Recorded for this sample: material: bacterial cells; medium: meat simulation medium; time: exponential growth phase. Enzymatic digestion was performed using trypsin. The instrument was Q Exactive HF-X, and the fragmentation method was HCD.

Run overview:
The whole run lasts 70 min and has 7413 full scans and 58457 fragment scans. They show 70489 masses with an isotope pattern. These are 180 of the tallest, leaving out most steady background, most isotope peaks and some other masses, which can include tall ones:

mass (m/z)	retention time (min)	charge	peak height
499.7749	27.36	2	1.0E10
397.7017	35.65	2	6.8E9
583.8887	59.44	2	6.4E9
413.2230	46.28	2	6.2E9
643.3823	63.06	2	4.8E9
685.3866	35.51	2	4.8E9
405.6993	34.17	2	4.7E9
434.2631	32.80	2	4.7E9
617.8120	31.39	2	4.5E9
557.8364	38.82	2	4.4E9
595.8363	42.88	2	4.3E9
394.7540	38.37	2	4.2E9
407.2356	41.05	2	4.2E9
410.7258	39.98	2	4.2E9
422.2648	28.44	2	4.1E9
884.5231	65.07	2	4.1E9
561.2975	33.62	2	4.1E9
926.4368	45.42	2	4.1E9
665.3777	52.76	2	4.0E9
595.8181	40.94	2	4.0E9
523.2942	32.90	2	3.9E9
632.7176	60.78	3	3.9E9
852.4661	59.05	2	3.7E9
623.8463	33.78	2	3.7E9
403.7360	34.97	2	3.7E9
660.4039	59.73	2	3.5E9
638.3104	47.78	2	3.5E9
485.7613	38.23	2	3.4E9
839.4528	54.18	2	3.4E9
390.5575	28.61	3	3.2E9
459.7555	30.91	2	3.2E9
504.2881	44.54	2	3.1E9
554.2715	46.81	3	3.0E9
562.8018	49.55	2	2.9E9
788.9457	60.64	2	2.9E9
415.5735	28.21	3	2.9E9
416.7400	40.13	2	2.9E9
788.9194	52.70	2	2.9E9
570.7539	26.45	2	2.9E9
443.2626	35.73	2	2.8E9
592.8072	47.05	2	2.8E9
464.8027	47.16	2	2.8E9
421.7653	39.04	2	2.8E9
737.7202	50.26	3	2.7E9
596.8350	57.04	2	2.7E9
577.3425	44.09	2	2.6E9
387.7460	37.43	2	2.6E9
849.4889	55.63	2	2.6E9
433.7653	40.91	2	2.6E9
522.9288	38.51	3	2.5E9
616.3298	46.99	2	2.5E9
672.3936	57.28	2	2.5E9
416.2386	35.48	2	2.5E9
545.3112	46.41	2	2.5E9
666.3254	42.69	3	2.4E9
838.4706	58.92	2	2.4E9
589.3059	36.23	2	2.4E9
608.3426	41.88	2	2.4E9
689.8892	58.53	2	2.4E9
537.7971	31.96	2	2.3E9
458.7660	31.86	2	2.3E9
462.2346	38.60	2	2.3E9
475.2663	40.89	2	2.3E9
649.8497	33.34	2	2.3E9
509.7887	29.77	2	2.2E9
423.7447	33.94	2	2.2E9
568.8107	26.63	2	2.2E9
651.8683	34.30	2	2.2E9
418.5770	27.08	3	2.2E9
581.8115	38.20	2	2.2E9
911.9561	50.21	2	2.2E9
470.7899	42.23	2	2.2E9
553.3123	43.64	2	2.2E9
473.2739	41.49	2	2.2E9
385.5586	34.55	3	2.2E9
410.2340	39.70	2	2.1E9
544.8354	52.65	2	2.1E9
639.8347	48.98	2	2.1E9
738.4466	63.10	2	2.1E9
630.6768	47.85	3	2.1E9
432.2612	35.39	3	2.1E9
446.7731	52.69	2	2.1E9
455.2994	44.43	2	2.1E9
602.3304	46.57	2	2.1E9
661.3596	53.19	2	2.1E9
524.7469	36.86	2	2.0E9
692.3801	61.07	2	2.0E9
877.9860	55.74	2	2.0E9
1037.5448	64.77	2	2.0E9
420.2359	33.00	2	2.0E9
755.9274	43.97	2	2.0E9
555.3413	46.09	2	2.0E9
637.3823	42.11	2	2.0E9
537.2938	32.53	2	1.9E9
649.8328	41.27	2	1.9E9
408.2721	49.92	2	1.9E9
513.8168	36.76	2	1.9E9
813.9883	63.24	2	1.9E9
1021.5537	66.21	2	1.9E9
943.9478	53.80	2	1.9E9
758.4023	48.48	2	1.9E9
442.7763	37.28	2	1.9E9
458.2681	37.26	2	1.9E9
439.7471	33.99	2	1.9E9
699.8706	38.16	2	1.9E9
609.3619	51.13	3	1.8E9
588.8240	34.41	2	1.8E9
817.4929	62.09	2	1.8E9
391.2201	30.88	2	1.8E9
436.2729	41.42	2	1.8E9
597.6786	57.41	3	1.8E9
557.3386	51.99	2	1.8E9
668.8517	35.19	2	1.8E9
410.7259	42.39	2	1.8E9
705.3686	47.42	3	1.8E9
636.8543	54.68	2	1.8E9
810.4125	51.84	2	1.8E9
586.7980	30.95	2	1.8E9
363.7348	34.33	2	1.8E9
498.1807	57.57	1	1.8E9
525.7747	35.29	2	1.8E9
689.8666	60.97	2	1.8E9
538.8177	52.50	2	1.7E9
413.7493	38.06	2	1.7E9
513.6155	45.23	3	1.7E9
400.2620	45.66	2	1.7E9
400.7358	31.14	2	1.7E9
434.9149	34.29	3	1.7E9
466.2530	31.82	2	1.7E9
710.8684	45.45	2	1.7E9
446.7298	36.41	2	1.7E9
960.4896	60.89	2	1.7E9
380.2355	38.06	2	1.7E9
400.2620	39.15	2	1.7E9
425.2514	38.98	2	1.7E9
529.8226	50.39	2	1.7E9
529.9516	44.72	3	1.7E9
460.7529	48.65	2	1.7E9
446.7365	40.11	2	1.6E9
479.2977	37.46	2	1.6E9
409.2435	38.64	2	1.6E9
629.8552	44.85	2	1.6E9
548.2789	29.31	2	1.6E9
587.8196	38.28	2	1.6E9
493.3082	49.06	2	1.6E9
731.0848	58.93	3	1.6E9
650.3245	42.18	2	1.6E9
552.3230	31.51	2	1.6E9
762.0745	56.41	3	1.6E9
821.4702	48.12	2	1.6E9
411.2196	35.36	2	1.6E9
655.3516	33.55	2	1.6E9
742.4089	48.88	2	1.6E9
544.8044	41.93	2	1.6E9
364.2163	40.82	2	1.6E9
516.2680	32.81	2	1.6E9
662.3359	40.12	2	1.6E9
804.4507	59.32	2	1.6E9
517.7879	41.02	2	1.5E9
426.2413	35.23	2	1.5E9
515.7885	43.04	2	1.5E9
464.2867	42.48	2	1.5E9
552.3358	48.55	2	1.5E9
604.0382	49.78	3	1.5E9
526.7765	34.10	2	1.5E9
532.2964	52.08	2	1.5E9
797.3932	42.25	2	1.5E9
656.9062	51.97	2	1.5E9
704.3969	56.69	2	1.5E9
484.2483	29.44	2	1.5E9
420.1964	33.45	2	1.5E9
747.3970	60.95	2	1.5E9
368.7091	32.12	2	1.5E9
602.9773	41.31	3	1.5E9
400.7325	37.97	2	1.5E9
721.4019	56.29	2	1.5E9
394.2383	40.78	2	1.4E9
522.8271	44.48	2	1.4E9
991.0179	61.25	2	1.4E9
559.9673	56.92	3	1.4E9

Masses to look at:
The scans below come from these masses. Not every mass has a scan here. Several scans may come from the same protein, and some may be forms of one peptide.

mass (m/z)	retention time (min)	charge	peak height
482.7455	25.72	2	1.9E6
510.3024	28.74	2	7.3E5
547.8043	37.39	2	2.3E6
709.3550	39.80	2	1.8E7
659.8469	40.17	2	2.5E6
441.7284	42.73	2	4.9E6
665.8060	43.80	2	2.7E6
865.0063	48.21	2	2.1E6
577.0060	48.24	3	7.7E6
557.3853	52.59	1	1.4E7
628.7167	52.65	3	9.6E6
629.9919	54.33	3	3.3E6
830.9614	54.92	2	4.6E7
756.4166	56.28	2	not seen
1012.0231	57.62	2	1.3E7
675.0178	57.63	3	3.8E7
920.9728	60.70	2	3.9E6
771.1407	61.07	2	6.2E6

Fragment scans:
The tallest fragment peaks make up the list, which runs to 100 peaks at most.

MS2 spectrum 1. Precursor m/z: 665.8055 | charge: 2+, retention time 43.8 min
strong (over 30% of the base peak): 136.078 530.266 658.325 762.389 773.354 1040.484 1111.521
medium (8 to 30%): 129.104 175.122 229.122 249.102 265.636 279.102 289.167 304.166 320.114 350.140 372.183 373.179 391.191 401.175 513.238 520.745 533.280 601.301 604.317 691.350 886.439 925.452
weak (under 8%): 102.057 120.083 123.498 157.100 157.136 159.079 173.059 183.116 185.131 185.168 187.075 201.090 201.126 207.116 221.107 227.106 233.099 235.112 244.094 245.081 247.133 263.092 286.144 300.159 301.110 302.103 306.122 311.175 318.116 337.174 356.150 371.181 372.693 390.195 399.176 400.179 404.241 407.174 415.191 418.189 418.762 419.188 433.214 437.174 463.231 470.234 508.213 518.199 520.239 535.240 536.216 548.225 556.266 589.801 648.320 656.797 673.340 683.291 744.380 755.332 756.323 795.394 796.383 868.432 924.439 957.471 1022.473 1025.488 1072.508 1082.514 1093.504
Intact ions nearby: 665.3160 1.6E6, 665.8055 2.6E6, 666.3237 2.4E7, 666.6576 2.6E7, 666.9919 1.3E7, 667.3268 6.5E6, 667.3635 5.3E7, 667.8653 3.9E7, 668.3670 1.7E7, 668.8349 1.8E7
Match: E(-18.01)HGTEFLMDNR
Certainty: 0.40
Alternatives: something else (prob. 0.60)
Marked peaks: Imm-E (102.057) | Imm-F (120.083) | y1 (175.122) | a2 (221.107) | b2 (249.102) | y2 (289.167) | b3 (306.122) | b4 (407.174) | b5-H2O (518.199) | y4 (535.240) | b5 (536.216) | y5 (648.320) | p-H2O++ (656.797) | b6 (683.291) | y6 (795.394) | b7 (796.383) | y7 (924.439) | y8 (1025.488) | y9 (1082.514)

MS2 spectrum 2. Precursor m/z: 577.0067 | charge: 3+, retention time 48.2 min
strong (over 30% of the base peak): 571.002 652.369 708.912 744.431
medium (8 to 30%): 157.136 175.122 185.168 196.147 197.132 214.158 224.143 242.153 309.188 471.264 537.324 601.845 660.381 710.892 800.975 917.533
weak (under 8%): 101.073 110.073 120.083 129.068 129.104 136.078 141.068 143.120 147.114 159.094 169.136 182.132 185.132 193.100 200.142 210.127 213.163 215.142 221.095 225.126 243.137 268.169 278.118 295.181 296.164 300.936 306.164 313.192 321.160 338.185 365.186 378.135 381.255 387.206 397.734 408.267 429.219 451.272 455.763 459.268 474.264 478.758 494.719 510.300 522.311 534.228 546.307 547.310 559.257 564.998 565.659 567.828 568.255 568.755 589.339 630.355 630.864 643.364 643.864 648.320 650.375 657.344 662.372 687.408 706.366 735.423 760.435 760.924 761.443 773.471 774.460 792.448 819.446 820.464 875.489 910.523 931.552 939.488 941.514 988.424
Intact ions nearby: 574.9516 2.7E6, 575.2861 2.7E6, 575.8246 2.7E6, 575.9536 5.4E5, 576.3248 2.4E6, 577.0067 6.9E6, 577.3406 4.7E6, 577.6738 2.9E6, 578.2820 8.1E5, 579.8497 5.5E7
Match: QLAITERPGLQALYR
Certainty: 0.99
Marked peaks: a1 (101.073) | Imm-Y (136.078) | int LA-CO (157.136) | y1 (175.122) | int LA (185.132) | int IT-H2O (197.132) | a2 (214.158) | int IT (215.142) | b2-H2O (224.143) | b2-NH3 (225.126) | b2 (242.153) | int PGL (268.169) | b3-H2O (295.181) | b3-NH3 (296.164) | b3 (313.192) | y2-NH3 (321.160) | y2 (338.185) | int TER (387.206) | b7-H2O++ (397.734) | b4-H2O (408.267) | y3 (451.272) | y8++ (459.268) | b5-NH3 (510.300) | y4 (522.311) | y9++ (537.324) | p-H2O+++ (571.002) | y10++ (601.845) | b12-H2O++ (630.864) | y11-H2O++ (643.364) | y11-H2O++ iso1 (643.864) | y5 (650.375) | y11++ (652.369) | b13-H2O++ (687.408) | y12++ (708.912) | y13-H2O++ (735.423) | y13++ (744.431) | y14++ (800.975) | y8 (917.533)

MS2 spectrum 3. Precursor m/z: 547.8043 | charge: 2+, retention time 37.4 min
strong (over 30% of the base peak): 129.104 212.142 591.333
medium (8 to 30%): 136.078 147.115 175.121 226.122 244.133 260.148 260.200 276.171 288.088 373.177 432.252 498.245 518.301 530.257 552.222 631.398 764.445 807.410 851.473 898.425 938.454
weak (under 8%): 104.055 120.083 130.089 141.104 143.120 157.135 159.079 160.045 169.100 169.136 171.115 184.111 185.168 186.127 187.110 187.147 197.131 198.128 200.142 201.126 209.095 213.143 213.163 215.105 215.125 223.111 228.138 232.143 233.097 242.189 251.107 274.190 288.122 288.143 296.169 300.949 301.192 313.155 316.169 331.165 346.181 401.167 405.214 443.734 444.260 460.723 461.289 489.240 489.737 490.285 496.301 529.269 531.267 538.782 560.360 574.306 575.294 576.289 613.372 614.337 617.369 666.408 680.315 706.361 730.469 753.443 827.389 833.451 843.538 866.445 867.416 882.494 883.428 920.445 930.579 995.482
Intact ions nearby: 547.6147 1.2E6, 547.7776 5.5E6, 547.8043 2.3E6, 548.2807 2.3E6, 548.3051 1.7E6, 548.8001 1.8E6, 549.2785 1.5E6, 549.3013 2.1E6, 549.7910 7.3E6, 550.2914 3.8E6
Match: DKSFVLETR
Certainty: 0.90
Marked peaks: Imm-F (120.083) | y1 (175.121) | b2-H2O (226.122) | b2 (244.133) | y2 (276.171) | b3-H2O (313.155) | b3 (331.165) | y3 (405.214) | y8++ (490.285) | y4 (518.301) | y5 (617.369) | y6 (764.445) | y7 (851.473)

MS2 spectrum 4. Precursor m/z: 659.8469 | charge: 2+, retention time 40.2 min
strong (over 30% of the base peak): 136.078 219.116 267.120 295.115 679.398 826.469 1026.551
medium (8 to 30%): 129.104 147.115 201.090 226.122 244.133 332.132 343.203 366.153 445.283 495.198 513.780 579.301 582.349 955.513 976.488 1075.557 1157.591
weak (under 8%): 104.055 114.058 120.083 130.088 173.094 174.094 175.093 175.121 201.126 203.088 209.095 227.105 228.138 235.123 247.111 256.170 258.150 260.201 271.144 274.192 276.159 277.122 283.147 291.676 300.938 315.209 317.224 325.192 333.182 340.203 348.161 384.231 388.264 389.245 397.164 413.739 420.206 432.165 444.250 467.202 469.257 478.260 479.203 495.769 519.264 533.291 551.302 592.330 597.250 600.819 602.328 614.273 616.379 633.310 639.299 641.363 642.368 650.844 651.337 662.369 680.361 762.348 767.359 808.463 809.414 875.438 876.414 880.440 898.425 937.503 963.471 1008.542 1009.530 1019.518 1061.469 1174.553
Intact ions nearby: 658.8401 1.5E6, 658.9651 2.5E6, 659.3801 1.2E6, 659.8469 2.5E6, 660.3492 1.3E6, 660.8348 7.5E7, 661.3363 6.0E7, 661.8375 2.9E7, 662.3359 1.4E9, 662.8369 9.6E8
Match: DKVTLENWGEK
Certainty: 0.90
Marked peaks: y1-H2O (129.104) | y1-NH3 (130.088) | y1 (147.115) | b2-H2O (226.122) | b2-NH3 (227.105) | b2 (244.133) | y2-H2O (258.150) | y2 (276.159) | a3 (315.209) | b3-H2O (325.192) | y3 (333.182) | b3 (343.203) | b4 (444.250) | y4 (519.264) | y10++ (602.328) | y5 (633.310) | p-H2O++ (650.844) | p-NH3++ (651.337) | y6 (762.348) | y7 (875.438) | y8 (976.488) | y9 (1075.557)
Another precursor seems to contribute: YMAEFPHGQLK (2+), giving y2 (260.201) | b2 (295.115) | b3 (366.153) | y3 (388.264) | y4 (445.283) | b4 (495.198) | y6 (679.398) | y7 (826.469) | y8 (955.513) | y9 (1026.551) | b9 (1061.469) | y10 (1157.591) | b10 (1174.553)

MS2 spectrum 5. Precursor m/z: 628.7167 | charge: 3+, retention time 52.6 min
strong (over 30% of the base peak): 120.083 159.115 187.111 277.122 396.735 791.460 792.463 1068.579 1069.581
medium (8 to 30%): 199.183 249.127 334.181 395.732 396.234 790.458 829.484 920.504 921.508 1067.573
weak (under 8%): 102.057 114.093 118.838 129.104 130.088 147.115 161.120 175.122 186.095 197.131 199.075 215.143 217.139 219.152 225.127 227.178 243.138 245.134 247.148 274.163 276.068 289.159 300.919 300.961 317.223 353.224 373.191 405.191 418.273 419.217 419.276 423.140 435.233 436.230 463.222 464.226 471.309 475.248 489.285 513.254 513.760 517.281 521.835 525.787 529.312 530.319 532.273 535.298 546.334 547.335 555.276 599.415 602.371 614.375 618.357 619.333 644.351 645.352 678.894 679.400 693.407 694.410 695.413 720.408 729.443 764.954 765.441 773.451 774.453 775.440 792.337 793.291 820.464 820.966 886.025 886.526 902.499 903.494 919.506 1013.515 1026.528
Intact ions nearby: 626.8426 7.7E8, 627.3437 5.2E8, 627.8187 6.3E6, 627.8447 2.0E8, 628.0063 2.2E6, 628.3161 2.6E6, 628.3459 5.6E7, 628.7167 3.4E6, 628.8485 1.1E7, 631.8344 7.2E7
Match: LIEAYQRPVIVLSINR
Certainty: 0.90
Marked peaks: Imm-E (102.057) | y1 (175.122) | a2 (199.183) | b2 (227.178) | y4 (489.285) | y5 (602.371) | y12++ (729.443) | y13++ (764.954) | y14-NH3++ (820.966) | y14++ (829.484) | y15++ (886.025) | y15++ iso1 (886.526)

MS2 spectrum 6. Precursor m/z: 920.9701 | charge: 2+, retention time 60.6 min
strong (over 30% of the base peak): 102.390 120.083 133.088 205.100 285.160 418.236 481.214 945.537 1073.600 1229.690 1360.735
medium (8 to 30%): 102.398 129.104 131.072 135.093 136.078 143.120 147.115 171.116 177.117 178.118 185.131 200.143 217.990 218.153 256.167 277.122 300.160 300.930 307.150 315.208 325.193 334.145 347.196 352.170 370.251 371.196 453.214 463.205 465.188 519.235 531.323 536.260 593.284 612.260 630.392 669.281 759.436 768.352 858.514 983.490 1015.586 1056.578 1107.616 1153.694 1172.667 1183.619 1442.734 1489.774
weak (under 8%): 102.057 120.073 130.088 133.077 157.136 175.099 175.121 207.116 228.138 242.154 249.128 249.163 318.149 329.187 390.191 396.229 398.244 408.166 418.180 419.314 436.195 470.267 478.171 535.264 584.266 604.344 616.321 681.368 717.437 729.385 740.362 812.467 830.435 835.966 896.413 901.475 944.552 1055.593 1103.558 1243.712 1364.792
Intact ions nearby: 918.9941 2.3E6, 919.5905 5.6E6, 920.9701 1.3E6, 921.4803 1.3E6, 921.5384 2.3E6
Match: FGFEMGVQSVEVIAEAK
Certainty: 0.90
Marked peaks: Imm-E (102.057) | Imm-F (120.083) | y1-H2O (129.104) | y1-NH3 (130.088) | y1 (147.115) | int IA-CO (157.136) | int IA (185.131) | y2-H2O (200.143) | b2 (205.100) | y2 (218.153) | int VQ (228.138) | int FE-CO (249.128) | int FE (277.122) | int GVQ (285.160) | y3-H2O (329.187) | int GFE (334.145) | y3 (347.196) | b3 (352.170) | int FEM (408.166) | y4 (418.236) | b4-H2O (463.205) | int GFEM (465.188) | b4 (481.214) | y5 (531.323) | a5 (584.266) | b5 (612.260) | y6 (630.392) | b6 (669.281) | y7 (759.436) | b7 (768.352) | b8 (896.413) | y9 (945.537) | y10-H2O (1055.593) | y10-NH3 (1056.578) | y10 (1073.600) | y11 (1172.667) | y12 (1229.690) | y13 (1360.735) | y14 (1489.774)

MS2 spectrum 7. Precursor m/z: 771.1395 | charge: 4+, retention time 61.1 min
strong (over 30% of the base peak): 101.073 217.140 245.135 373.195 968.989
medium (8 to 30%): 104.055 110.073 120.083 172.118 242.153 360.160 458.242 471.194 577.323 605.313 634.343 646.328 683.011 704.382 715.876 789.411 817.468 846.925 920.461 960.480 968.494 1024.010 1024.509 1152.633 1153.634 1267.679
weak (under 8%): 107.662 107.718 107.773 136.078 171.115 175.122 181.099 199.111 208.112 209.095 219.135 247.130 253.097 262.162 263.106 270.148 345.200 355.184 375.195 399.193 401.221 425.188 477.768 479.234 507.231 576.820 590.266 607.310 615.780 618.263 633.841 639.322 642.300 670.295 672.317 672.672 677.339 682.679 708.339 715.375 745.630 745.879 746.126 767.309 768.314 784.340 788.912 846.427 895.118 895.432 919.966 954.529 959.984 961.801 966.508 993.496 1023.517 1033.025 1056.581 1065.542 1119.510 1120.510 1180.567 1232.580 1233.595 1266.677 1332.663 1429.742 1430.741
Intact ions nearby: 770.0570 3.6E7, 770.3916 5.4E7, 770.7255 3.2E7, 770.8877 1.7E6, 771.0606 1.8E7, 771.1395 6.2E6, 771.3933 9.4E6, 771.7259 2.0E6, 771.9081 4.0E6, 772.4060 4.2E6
Match: TPAEVEAFIHPTEEVIHDPFLLSDMDK at M+1
Certainty: 0.75
Alternatives: something else (prob. 0.25)
Marked peaks: Imm-M (104.055) | Imm-H (110.073) | Imm-F (120.083) | a2 (171.115) | b2-H2O (181.099) | b2 (199.111) | a3 (242.153) | b3 (270.148) | b4 (399.193) | b18+++ (672.672) | y6 (708.339) | y26++++ (745.630) | y26++++ iso1 (745.879) | y26++++ iso2 (746.126) | y8 (968.494) | y17++ (993.496) | y9 (1065.542) | y10 (1180.567) | y23-H2O++ (1332.663)

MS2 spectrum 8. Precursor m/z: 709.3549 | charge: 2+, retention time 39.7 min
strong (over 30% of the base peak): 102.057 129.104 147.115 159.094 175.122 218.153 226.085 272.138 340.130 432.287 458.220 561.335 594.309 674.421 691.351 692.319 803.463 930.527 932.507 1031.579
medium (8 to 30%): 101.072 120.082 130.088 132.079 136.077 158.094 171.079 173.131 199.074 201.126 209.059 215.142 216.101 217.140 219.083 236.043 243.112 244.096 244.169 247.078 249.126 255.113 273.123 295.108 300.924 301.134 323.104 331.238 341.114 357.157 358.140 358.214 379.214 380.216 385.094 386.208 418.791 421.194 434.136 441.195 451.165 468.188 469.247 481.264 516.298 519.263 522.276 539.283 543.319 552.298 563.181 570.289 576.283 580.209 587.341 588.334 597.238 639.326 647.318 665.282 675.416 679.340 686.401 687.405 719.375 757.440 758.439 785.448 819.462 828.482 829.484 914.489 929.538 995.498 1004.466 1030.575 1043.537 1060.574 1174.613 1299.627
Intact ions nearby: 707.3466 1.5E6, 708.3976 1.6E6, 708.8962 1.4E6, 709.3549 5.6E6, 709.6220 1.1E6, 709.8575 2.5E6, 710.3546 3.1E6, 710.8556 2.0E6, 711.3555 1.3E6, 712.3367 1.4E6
Match: ENNQEEIETLAK
Certainty: 0.99
Marked peaks: Imm-Q (101.072) | a1 (102.057) | y1-H2O (129.104) | y1-NH3 (130.088) | y1 (147.115) | y2-NH3 (201.126) | a2 (216.101) | y2 (218.153) | b2-H2O (226.085) | b2 (244.096) | y3 (331.238) | b3-H2O (340.130) | b3-NH3 (341.114) | int NNQ (357.157) | b3 (358.140) | y4 (432.287) | b4-H2O (468.188) | y9-NH3++ (522.276) | y5-H2O (543.319) | y5 (561.335) | b5-H2O (597.238) | y6 (674.421) | y7-H2O (785.448) | y7 (803.463) | y8-H2O (914.489) | y8 (932.507) | y9-NH3 (1043.537) | y9 (1060.574) | y10 (1174.613)

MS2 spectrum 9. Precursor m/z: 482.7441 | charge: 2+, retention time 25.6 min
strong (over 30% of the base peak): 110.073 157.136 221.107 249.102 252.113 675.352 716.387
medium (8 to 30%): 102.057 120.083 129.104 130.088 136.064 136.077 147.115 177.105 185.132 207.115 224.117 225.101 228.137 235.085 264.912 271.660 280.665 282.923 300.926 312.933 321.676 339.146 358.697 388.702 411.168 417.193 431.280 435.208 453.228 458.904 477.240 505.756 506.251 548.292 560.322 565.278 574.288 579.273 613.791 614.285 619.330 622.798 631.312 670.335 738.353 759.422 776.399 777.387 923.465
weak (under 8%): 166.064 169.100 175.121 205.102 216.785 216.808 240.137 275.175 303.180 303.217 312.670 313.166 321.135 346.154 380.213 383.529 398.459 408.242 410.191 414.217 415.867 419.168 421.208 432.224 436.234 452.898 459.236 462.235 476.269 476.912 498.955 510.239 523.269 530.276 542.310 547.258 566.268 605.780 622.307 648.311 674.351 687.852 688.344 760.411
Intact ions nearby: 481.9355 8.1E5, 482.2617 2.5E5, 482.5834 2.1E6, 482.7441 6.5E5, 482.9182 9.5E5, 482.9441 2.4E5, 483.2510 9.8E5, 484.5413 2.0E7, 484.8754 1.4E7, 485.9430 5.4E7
Match: (-17.03)-QHPAIC(+57.02)QK
Certainty: 0.99
Marked peaks: Imm-H (110.073) | y1-H2O (129.104) | y1-NH3 (130.088) | y1 (147.115) | a2 (221.107) | b2 (249.102) | y2 (275.175) | b3 (346.154) | y6++ (358.697) | b4 (417.193) | y3 (435.208) | b5 (530.276) | y4 (548.292) | y5 (619.330) | y6 (716.387)

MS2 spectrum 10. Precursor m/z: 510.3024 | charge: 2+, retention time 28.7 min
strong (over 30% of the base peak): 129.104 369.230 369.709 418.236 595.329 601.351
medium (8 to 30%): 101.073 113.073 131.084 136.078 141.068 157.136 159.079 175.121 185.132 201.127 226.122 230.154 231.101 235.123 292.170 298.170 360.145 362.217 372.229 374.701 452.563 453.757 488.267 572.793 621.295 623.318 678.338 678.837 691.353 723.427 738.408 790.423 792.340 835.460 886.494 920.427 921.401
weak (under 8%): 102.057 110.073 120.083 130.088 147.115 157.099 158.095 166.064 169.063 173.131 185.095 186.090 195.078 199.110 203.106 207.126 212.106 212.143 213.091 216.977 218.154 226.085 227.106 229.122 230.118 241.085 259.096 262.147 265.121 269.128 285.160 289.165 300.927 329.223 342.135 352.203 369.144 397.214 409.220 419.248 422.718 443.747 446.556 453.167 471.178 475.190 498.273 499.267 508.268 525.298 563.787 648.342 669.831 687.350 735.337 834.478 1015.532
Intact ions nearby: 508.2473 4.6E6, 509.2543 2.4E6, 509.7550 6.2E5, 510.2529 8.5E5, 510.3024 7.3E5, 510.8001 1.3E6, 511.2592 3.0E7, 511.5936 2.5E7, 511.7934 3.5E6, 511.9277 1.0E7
Match: IAPHLNAAGR
Certainty: 0.90
Marked peaks: Imm-H (110.073) | a2 (157.136) | y1-NH3 (158.095) | y1 (175.121) | b2 (185.132) | y7++ (369.709) | y8++ (418.236) | b4 (419.248) | y9++ (453.757) | y5 (488.267) | y6 (601.351) | y7 (738.408) | y8 (835.460)
Another precursor seems to contribute: TKVGFDPQK (2+), giving y1 (147.115) | b2 (230.154) | b3 (329.223) | y3 (372.229) | b6 (648.342) | y6 (691.353) | y7 (790.423)

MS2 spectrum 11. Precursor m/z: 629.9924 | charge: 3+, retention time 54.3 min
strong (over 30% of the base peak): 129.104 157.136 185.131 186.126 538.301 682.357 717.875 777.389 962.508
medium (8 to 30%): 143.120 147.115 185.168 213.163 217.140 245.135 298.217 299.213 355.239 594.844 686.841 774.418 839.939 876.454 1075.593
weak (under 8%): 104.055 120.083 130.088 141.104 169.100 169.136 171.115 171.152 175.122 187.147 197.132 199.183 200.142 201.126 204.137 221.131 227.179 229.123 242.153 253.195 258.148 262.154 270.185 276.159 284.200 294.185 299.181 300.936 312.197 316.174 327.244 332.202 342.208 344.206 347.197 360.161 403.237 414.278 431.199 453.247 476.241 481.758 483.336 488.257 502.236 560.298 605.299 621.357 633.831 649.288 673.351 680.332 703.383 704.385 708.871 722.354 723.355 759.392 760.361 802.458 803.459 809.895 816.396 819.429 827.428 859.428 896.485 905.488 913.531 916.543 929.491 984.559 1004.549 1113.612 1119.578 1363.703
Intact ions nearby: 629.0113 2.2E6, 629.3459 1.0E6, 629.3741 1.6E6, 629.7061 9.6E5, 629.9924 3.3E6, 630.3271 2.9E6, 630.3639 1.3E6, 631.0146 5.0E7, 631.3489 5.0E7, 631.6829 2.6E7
Match: GLVVM(+15.99)PSREEFGEFFK
Certainty: 0.90
Marked peaks: Imm-M (104.055) | Imm-F (120.083) | y1-H2O (129.104) | y1-NH3 (130.088) | a2 (143.120) | y1 (147.115) | b2 (171.115) | y3++ (221.131) | b3 (270.185) | y2 (294.185) | y11++ (686.841) | y12++ (760.361) | y13++ (809.895) | y14-CH4SO++ (827.428) | y14++ (859.428)

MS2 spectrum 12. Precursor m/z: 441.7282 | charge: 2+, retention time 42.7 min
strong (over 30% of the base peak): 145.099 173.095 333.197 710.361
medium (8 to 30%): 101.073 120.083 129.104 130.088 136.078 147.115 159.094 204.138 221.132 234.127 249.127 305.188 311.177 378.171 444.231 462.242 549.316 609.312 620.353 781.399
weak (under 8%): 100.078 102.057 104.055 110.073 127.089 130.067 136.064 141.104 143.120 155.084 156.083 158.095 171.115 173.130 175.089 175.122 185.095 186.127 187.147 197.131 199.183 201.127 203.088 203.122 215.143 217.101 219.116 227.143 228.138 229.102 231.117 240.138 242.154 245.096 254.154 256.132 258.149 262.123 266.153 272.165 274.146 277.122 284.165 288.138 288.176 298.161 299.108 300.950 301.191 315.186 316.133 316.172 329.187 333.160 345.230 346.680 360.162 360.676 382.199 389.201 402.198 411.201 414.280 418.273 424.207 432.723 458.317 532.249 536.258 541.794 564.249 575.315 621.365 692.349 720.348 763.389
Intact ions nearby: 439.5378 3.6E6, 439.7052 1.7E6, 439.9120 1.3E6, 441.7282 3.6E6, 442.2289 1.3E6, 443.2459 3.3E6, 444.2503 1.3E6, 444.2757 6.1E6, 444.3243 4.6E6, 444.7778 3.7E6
Match: TATFEWK
Certainty: 0.99
Marked peaks: Imm-E (102.057) | Imm-F (120.083) | y1-H2O (129.104) | y1-NH3 (130.088) | a2 (145.099) | y1 (147.115) | b2-H2O (155.084) | Imm-W (159.094) | b2 (173.095) | int TF-CO (221.132) | int TF-H2O (231.117) | int TF (249.127) | b3-H2O (256.132) | b3 (274.146) | int FE (277.122) | int EW-CO (288.138) | y2-H2O (315.186) | int EW (316.133) | y2-NH3 (316.172) | y2 (333.197) | y5-H2O++ (346.680) | int TFE-H2O (360.162) | int TFE (378.171) | y6-H2O++ (382.199) | p-H2O++ (432.723) | y3-H2O (444.231) | y3 (462.242) | b5-H2O (532.249) | y4 (609.312) | y5-H2O (692.349) | y5 (710.361) | y6-H2O (763.389) | y6 (781.399)

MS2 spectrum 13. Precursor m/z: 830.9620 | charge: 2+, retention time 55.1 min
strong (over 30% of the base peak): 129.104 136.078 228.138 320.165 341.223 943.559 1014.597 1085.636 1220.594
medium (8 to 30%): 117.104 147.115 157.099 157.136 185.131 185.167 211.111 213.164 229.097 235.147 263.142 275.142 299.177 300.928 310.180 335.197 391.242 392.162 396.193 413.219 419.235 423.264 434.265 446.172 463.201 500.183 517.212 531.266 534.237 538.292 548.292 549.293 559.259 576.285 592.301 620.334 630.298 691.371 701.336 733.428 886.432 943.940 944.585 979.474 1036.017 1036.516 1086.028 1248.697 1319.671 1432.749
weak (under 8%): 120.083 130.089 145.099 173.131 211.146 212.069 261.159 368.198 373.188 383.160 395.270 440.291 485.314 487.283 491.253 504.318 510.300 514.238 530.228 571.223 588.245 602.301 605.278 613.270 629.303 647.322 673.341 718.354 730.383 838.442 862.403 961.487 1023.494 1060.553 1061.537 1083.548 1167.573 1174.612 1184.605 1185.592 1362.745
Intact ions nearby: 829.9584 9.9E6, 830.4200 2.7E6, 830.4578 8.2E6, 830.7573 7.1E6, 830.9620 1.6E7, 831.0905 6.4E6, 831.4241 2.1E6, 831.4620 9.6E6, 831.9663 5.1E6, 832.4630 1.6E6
Match: AINNYAAPLLADVSTK
Certainty: 0.99
Marked peaks: y1-H2O (129.104) | y1-NH3 (130.089) | Imm-Y (136.078) | y1 (147.115) | a2 (157.136) | b2 (185.131) | b3 (299.177) | y3 (335.197) | int NNY (392.162) | int APLL (395.270) | b4-NH3 (396.193) | b4 (413.219) | y4 (434.265) | int NNYA (463.201) | int PLLAD (510.300) | a5 (548.292) | y5 (549.293) | b5-NH3 (559.259) | b5 (576.285) | y6 (620.334) | b6-NH3 (630.298) | b6 (647.322) | b7-NH3 (701.336) | b7 (718.354) | y14-NH3++ (730.383) | y9 (943.559) | y10 (1014.597) | y11 (1085.636) | y12 (1248.697) | y13 (1362.745)

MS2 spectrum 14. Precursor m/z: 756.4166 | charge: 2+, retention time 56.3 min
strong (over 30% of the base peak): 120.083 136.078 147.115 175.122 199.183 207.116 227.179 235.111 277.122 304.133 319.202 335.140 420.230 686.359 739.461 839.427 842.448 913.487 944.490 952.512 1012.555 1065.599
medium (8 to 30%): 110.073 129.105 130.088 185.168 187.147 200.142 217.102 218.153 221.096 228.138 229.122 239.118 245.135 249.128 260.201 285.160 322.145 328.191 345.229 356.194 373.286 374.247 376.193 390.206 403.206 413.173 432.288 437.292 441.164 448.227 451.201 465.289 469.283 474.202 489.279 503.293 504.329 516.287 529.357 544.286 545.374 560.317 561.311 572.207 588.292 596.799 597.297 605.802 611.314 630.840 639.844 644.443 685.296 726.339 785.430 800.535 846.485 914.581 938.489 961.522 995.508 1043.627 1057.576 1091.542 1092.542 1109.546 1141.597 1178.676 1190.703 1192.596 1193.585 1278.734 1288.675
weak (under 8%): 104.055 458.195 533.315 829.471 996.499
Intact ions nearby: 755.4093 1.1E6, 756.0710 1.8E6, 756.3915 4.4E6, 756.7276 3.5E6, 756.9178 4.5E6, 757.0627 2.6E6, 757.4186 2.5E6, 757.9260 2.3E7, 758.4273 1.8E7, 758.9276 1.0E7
Match: FSSFENGVVLLTAK
Certainty: 0.90
Marked peaks: Imm-F (120.083) | y1-H2O (129.105) | y1-NH3 (130.088) | y1 (147.115) | y2-H2O (200.142) | a2 (207.116) | b2-H2O (217.102) | y2 (218.153) | b2 (235.111) | b3-H2O (304.133) | y3 (319.202) | b3 (322.145) | y4 (432.288) | b4-H2O (451.201) | y5 (545.374) | y6 (644.443) | y8 (800.535) | y9 (914.581) | y10 (1043.627) | y11 (1190.703)

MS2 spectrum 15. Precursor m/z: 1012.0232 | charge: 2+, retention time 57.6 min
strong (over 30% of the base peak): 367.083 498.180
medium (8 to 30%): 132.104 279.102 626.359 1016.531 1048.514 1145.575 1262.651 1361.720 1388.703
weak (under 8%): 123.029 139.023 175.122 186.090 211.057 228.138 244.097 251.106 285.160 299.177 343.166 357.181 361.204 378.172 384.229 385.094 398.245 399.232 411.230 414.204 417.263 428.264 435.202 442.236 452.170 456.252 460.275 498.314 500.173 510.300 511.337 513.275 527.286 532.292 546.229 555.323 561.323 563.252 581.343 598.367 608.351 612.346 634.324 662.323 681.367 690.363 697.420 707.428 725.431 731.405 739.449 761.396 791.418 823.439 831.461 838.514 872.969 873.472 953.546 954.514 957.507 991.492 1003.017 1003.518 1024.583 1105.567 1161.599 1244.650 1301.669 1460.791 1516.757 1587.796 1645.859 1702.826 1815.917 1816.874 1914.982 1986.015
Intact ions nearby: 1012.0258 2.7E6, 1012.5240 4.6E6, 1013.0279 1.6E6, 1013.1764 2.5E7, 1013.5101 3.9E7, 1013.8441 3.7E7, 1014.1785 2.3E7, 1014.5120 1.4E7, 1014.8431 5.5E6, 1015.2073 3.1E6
Match: DYVGQVVTIGC(+57.02)WLDNKR
Certainty: 0.99
Marked peaks: y1 (175.122) | a2 (251.106) | b2 (279.102) | int VGQ (285.160) | int LDN (343.166) | b3 (378.172) | int VGQV (384.229) | y3 (417.263) | y4 (532.292) | b5-NH3 (546.229) | b5 (563.252) | b6 (662.323) | y11++ (681.367) | b7 (761.396) | y14++ (823.439) | y6 (831.461) | y15++ (872.969) | y15++ iso1 (873.472) | y16++ (954.514) | y7 (991.492) | p-H2O++ (1003.017) | p-NH3++ (1003.518) | y8 (1048.514) | y9 (1161.599) | y10-H2O (1244.650) | y10 (1262.651) | y11 (1361.720) | y12 (1460.791) | y14 (1645.859) | b15-H2O (1702.826)

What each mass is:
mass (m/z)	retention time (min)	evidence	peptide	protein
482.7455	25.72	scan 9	(-17.03)-QHPAIC(+57.02)QK	recJ
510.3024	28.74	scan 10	IAPHLNAAGR	recJ
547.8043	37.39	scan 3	DKSFVLETR	DUF5068 domain-containing protein (A0A291BX06)
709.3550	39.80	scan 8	ENNQEEIETLAK	recJ
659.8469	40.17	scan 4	DKVTLENWGEK	DUF5068 domain-containing protein (A0A291BX06)
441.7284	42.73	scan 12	TATFEWK	DUF5068 domain-containing protein (A0A291BX06)
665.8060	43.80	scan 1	E(-18.01)HGTEFLMDNR (only a guess)	asnC, if the peptide is right
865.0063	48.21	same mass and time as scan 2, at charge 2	QLAITERPGLQALYR	recJ
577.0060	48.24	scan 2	QLAITERPGLQALYR	recJ
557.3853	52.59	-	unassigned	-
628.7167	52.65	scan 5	LIEAYQRPVIVLSINR	recJ
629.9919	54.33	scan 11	GLVVM(+15.99)PSREEFGEFFK	recJ
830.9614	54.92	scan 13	AINNYAAPLLADVSTK	recJ
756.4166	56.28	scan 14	FSSFENGVVLLTAK	DUF5068 domain-containing protein (A0A291BX06)
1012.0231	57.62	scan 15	DYVGQVVTIGC(+57.02)WLDNKR	asnC
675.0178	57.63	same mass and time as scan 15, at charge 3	DYVGQVVTIGC(+57.02)WLDNKR	asnC
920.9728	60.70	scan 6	FGFEMGVQSVEVIAEAK	asnC
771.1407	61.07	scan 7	TPAEVEAFIHPTEEVIHDPFLLSDMDK at M+1 (uncertain)	recJ, if the peptide is right

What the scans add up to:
- Scans 2, 5, 8, 9, 10, 11 and 13: 7 peptides of Single-stranded-DNA-specific exonuclease RecJ (recJ, A0A291KE20). These scans cover residues 15-26, 250-264, 282-291, 367-382, 435-450, 663-678 and 691-698 of its 773 residues. Scan 7 may belong here too.
- Scans 3, 4, 12 and 14: 4 peptides of DUF5068 domain-containing protein (CNY62_04765, A0A291BX06). These scans cover residues 272-282, 322-335, 404-412 and 427-433 of its 434 residues.
- Scans 6 and 15: 2 peptides of Asparagine--tRNA ligase (asnC, A0A1D2K913). These scans cover residues 10-26 and 83-99 of its 430 residues. Scan 1 may belong here too.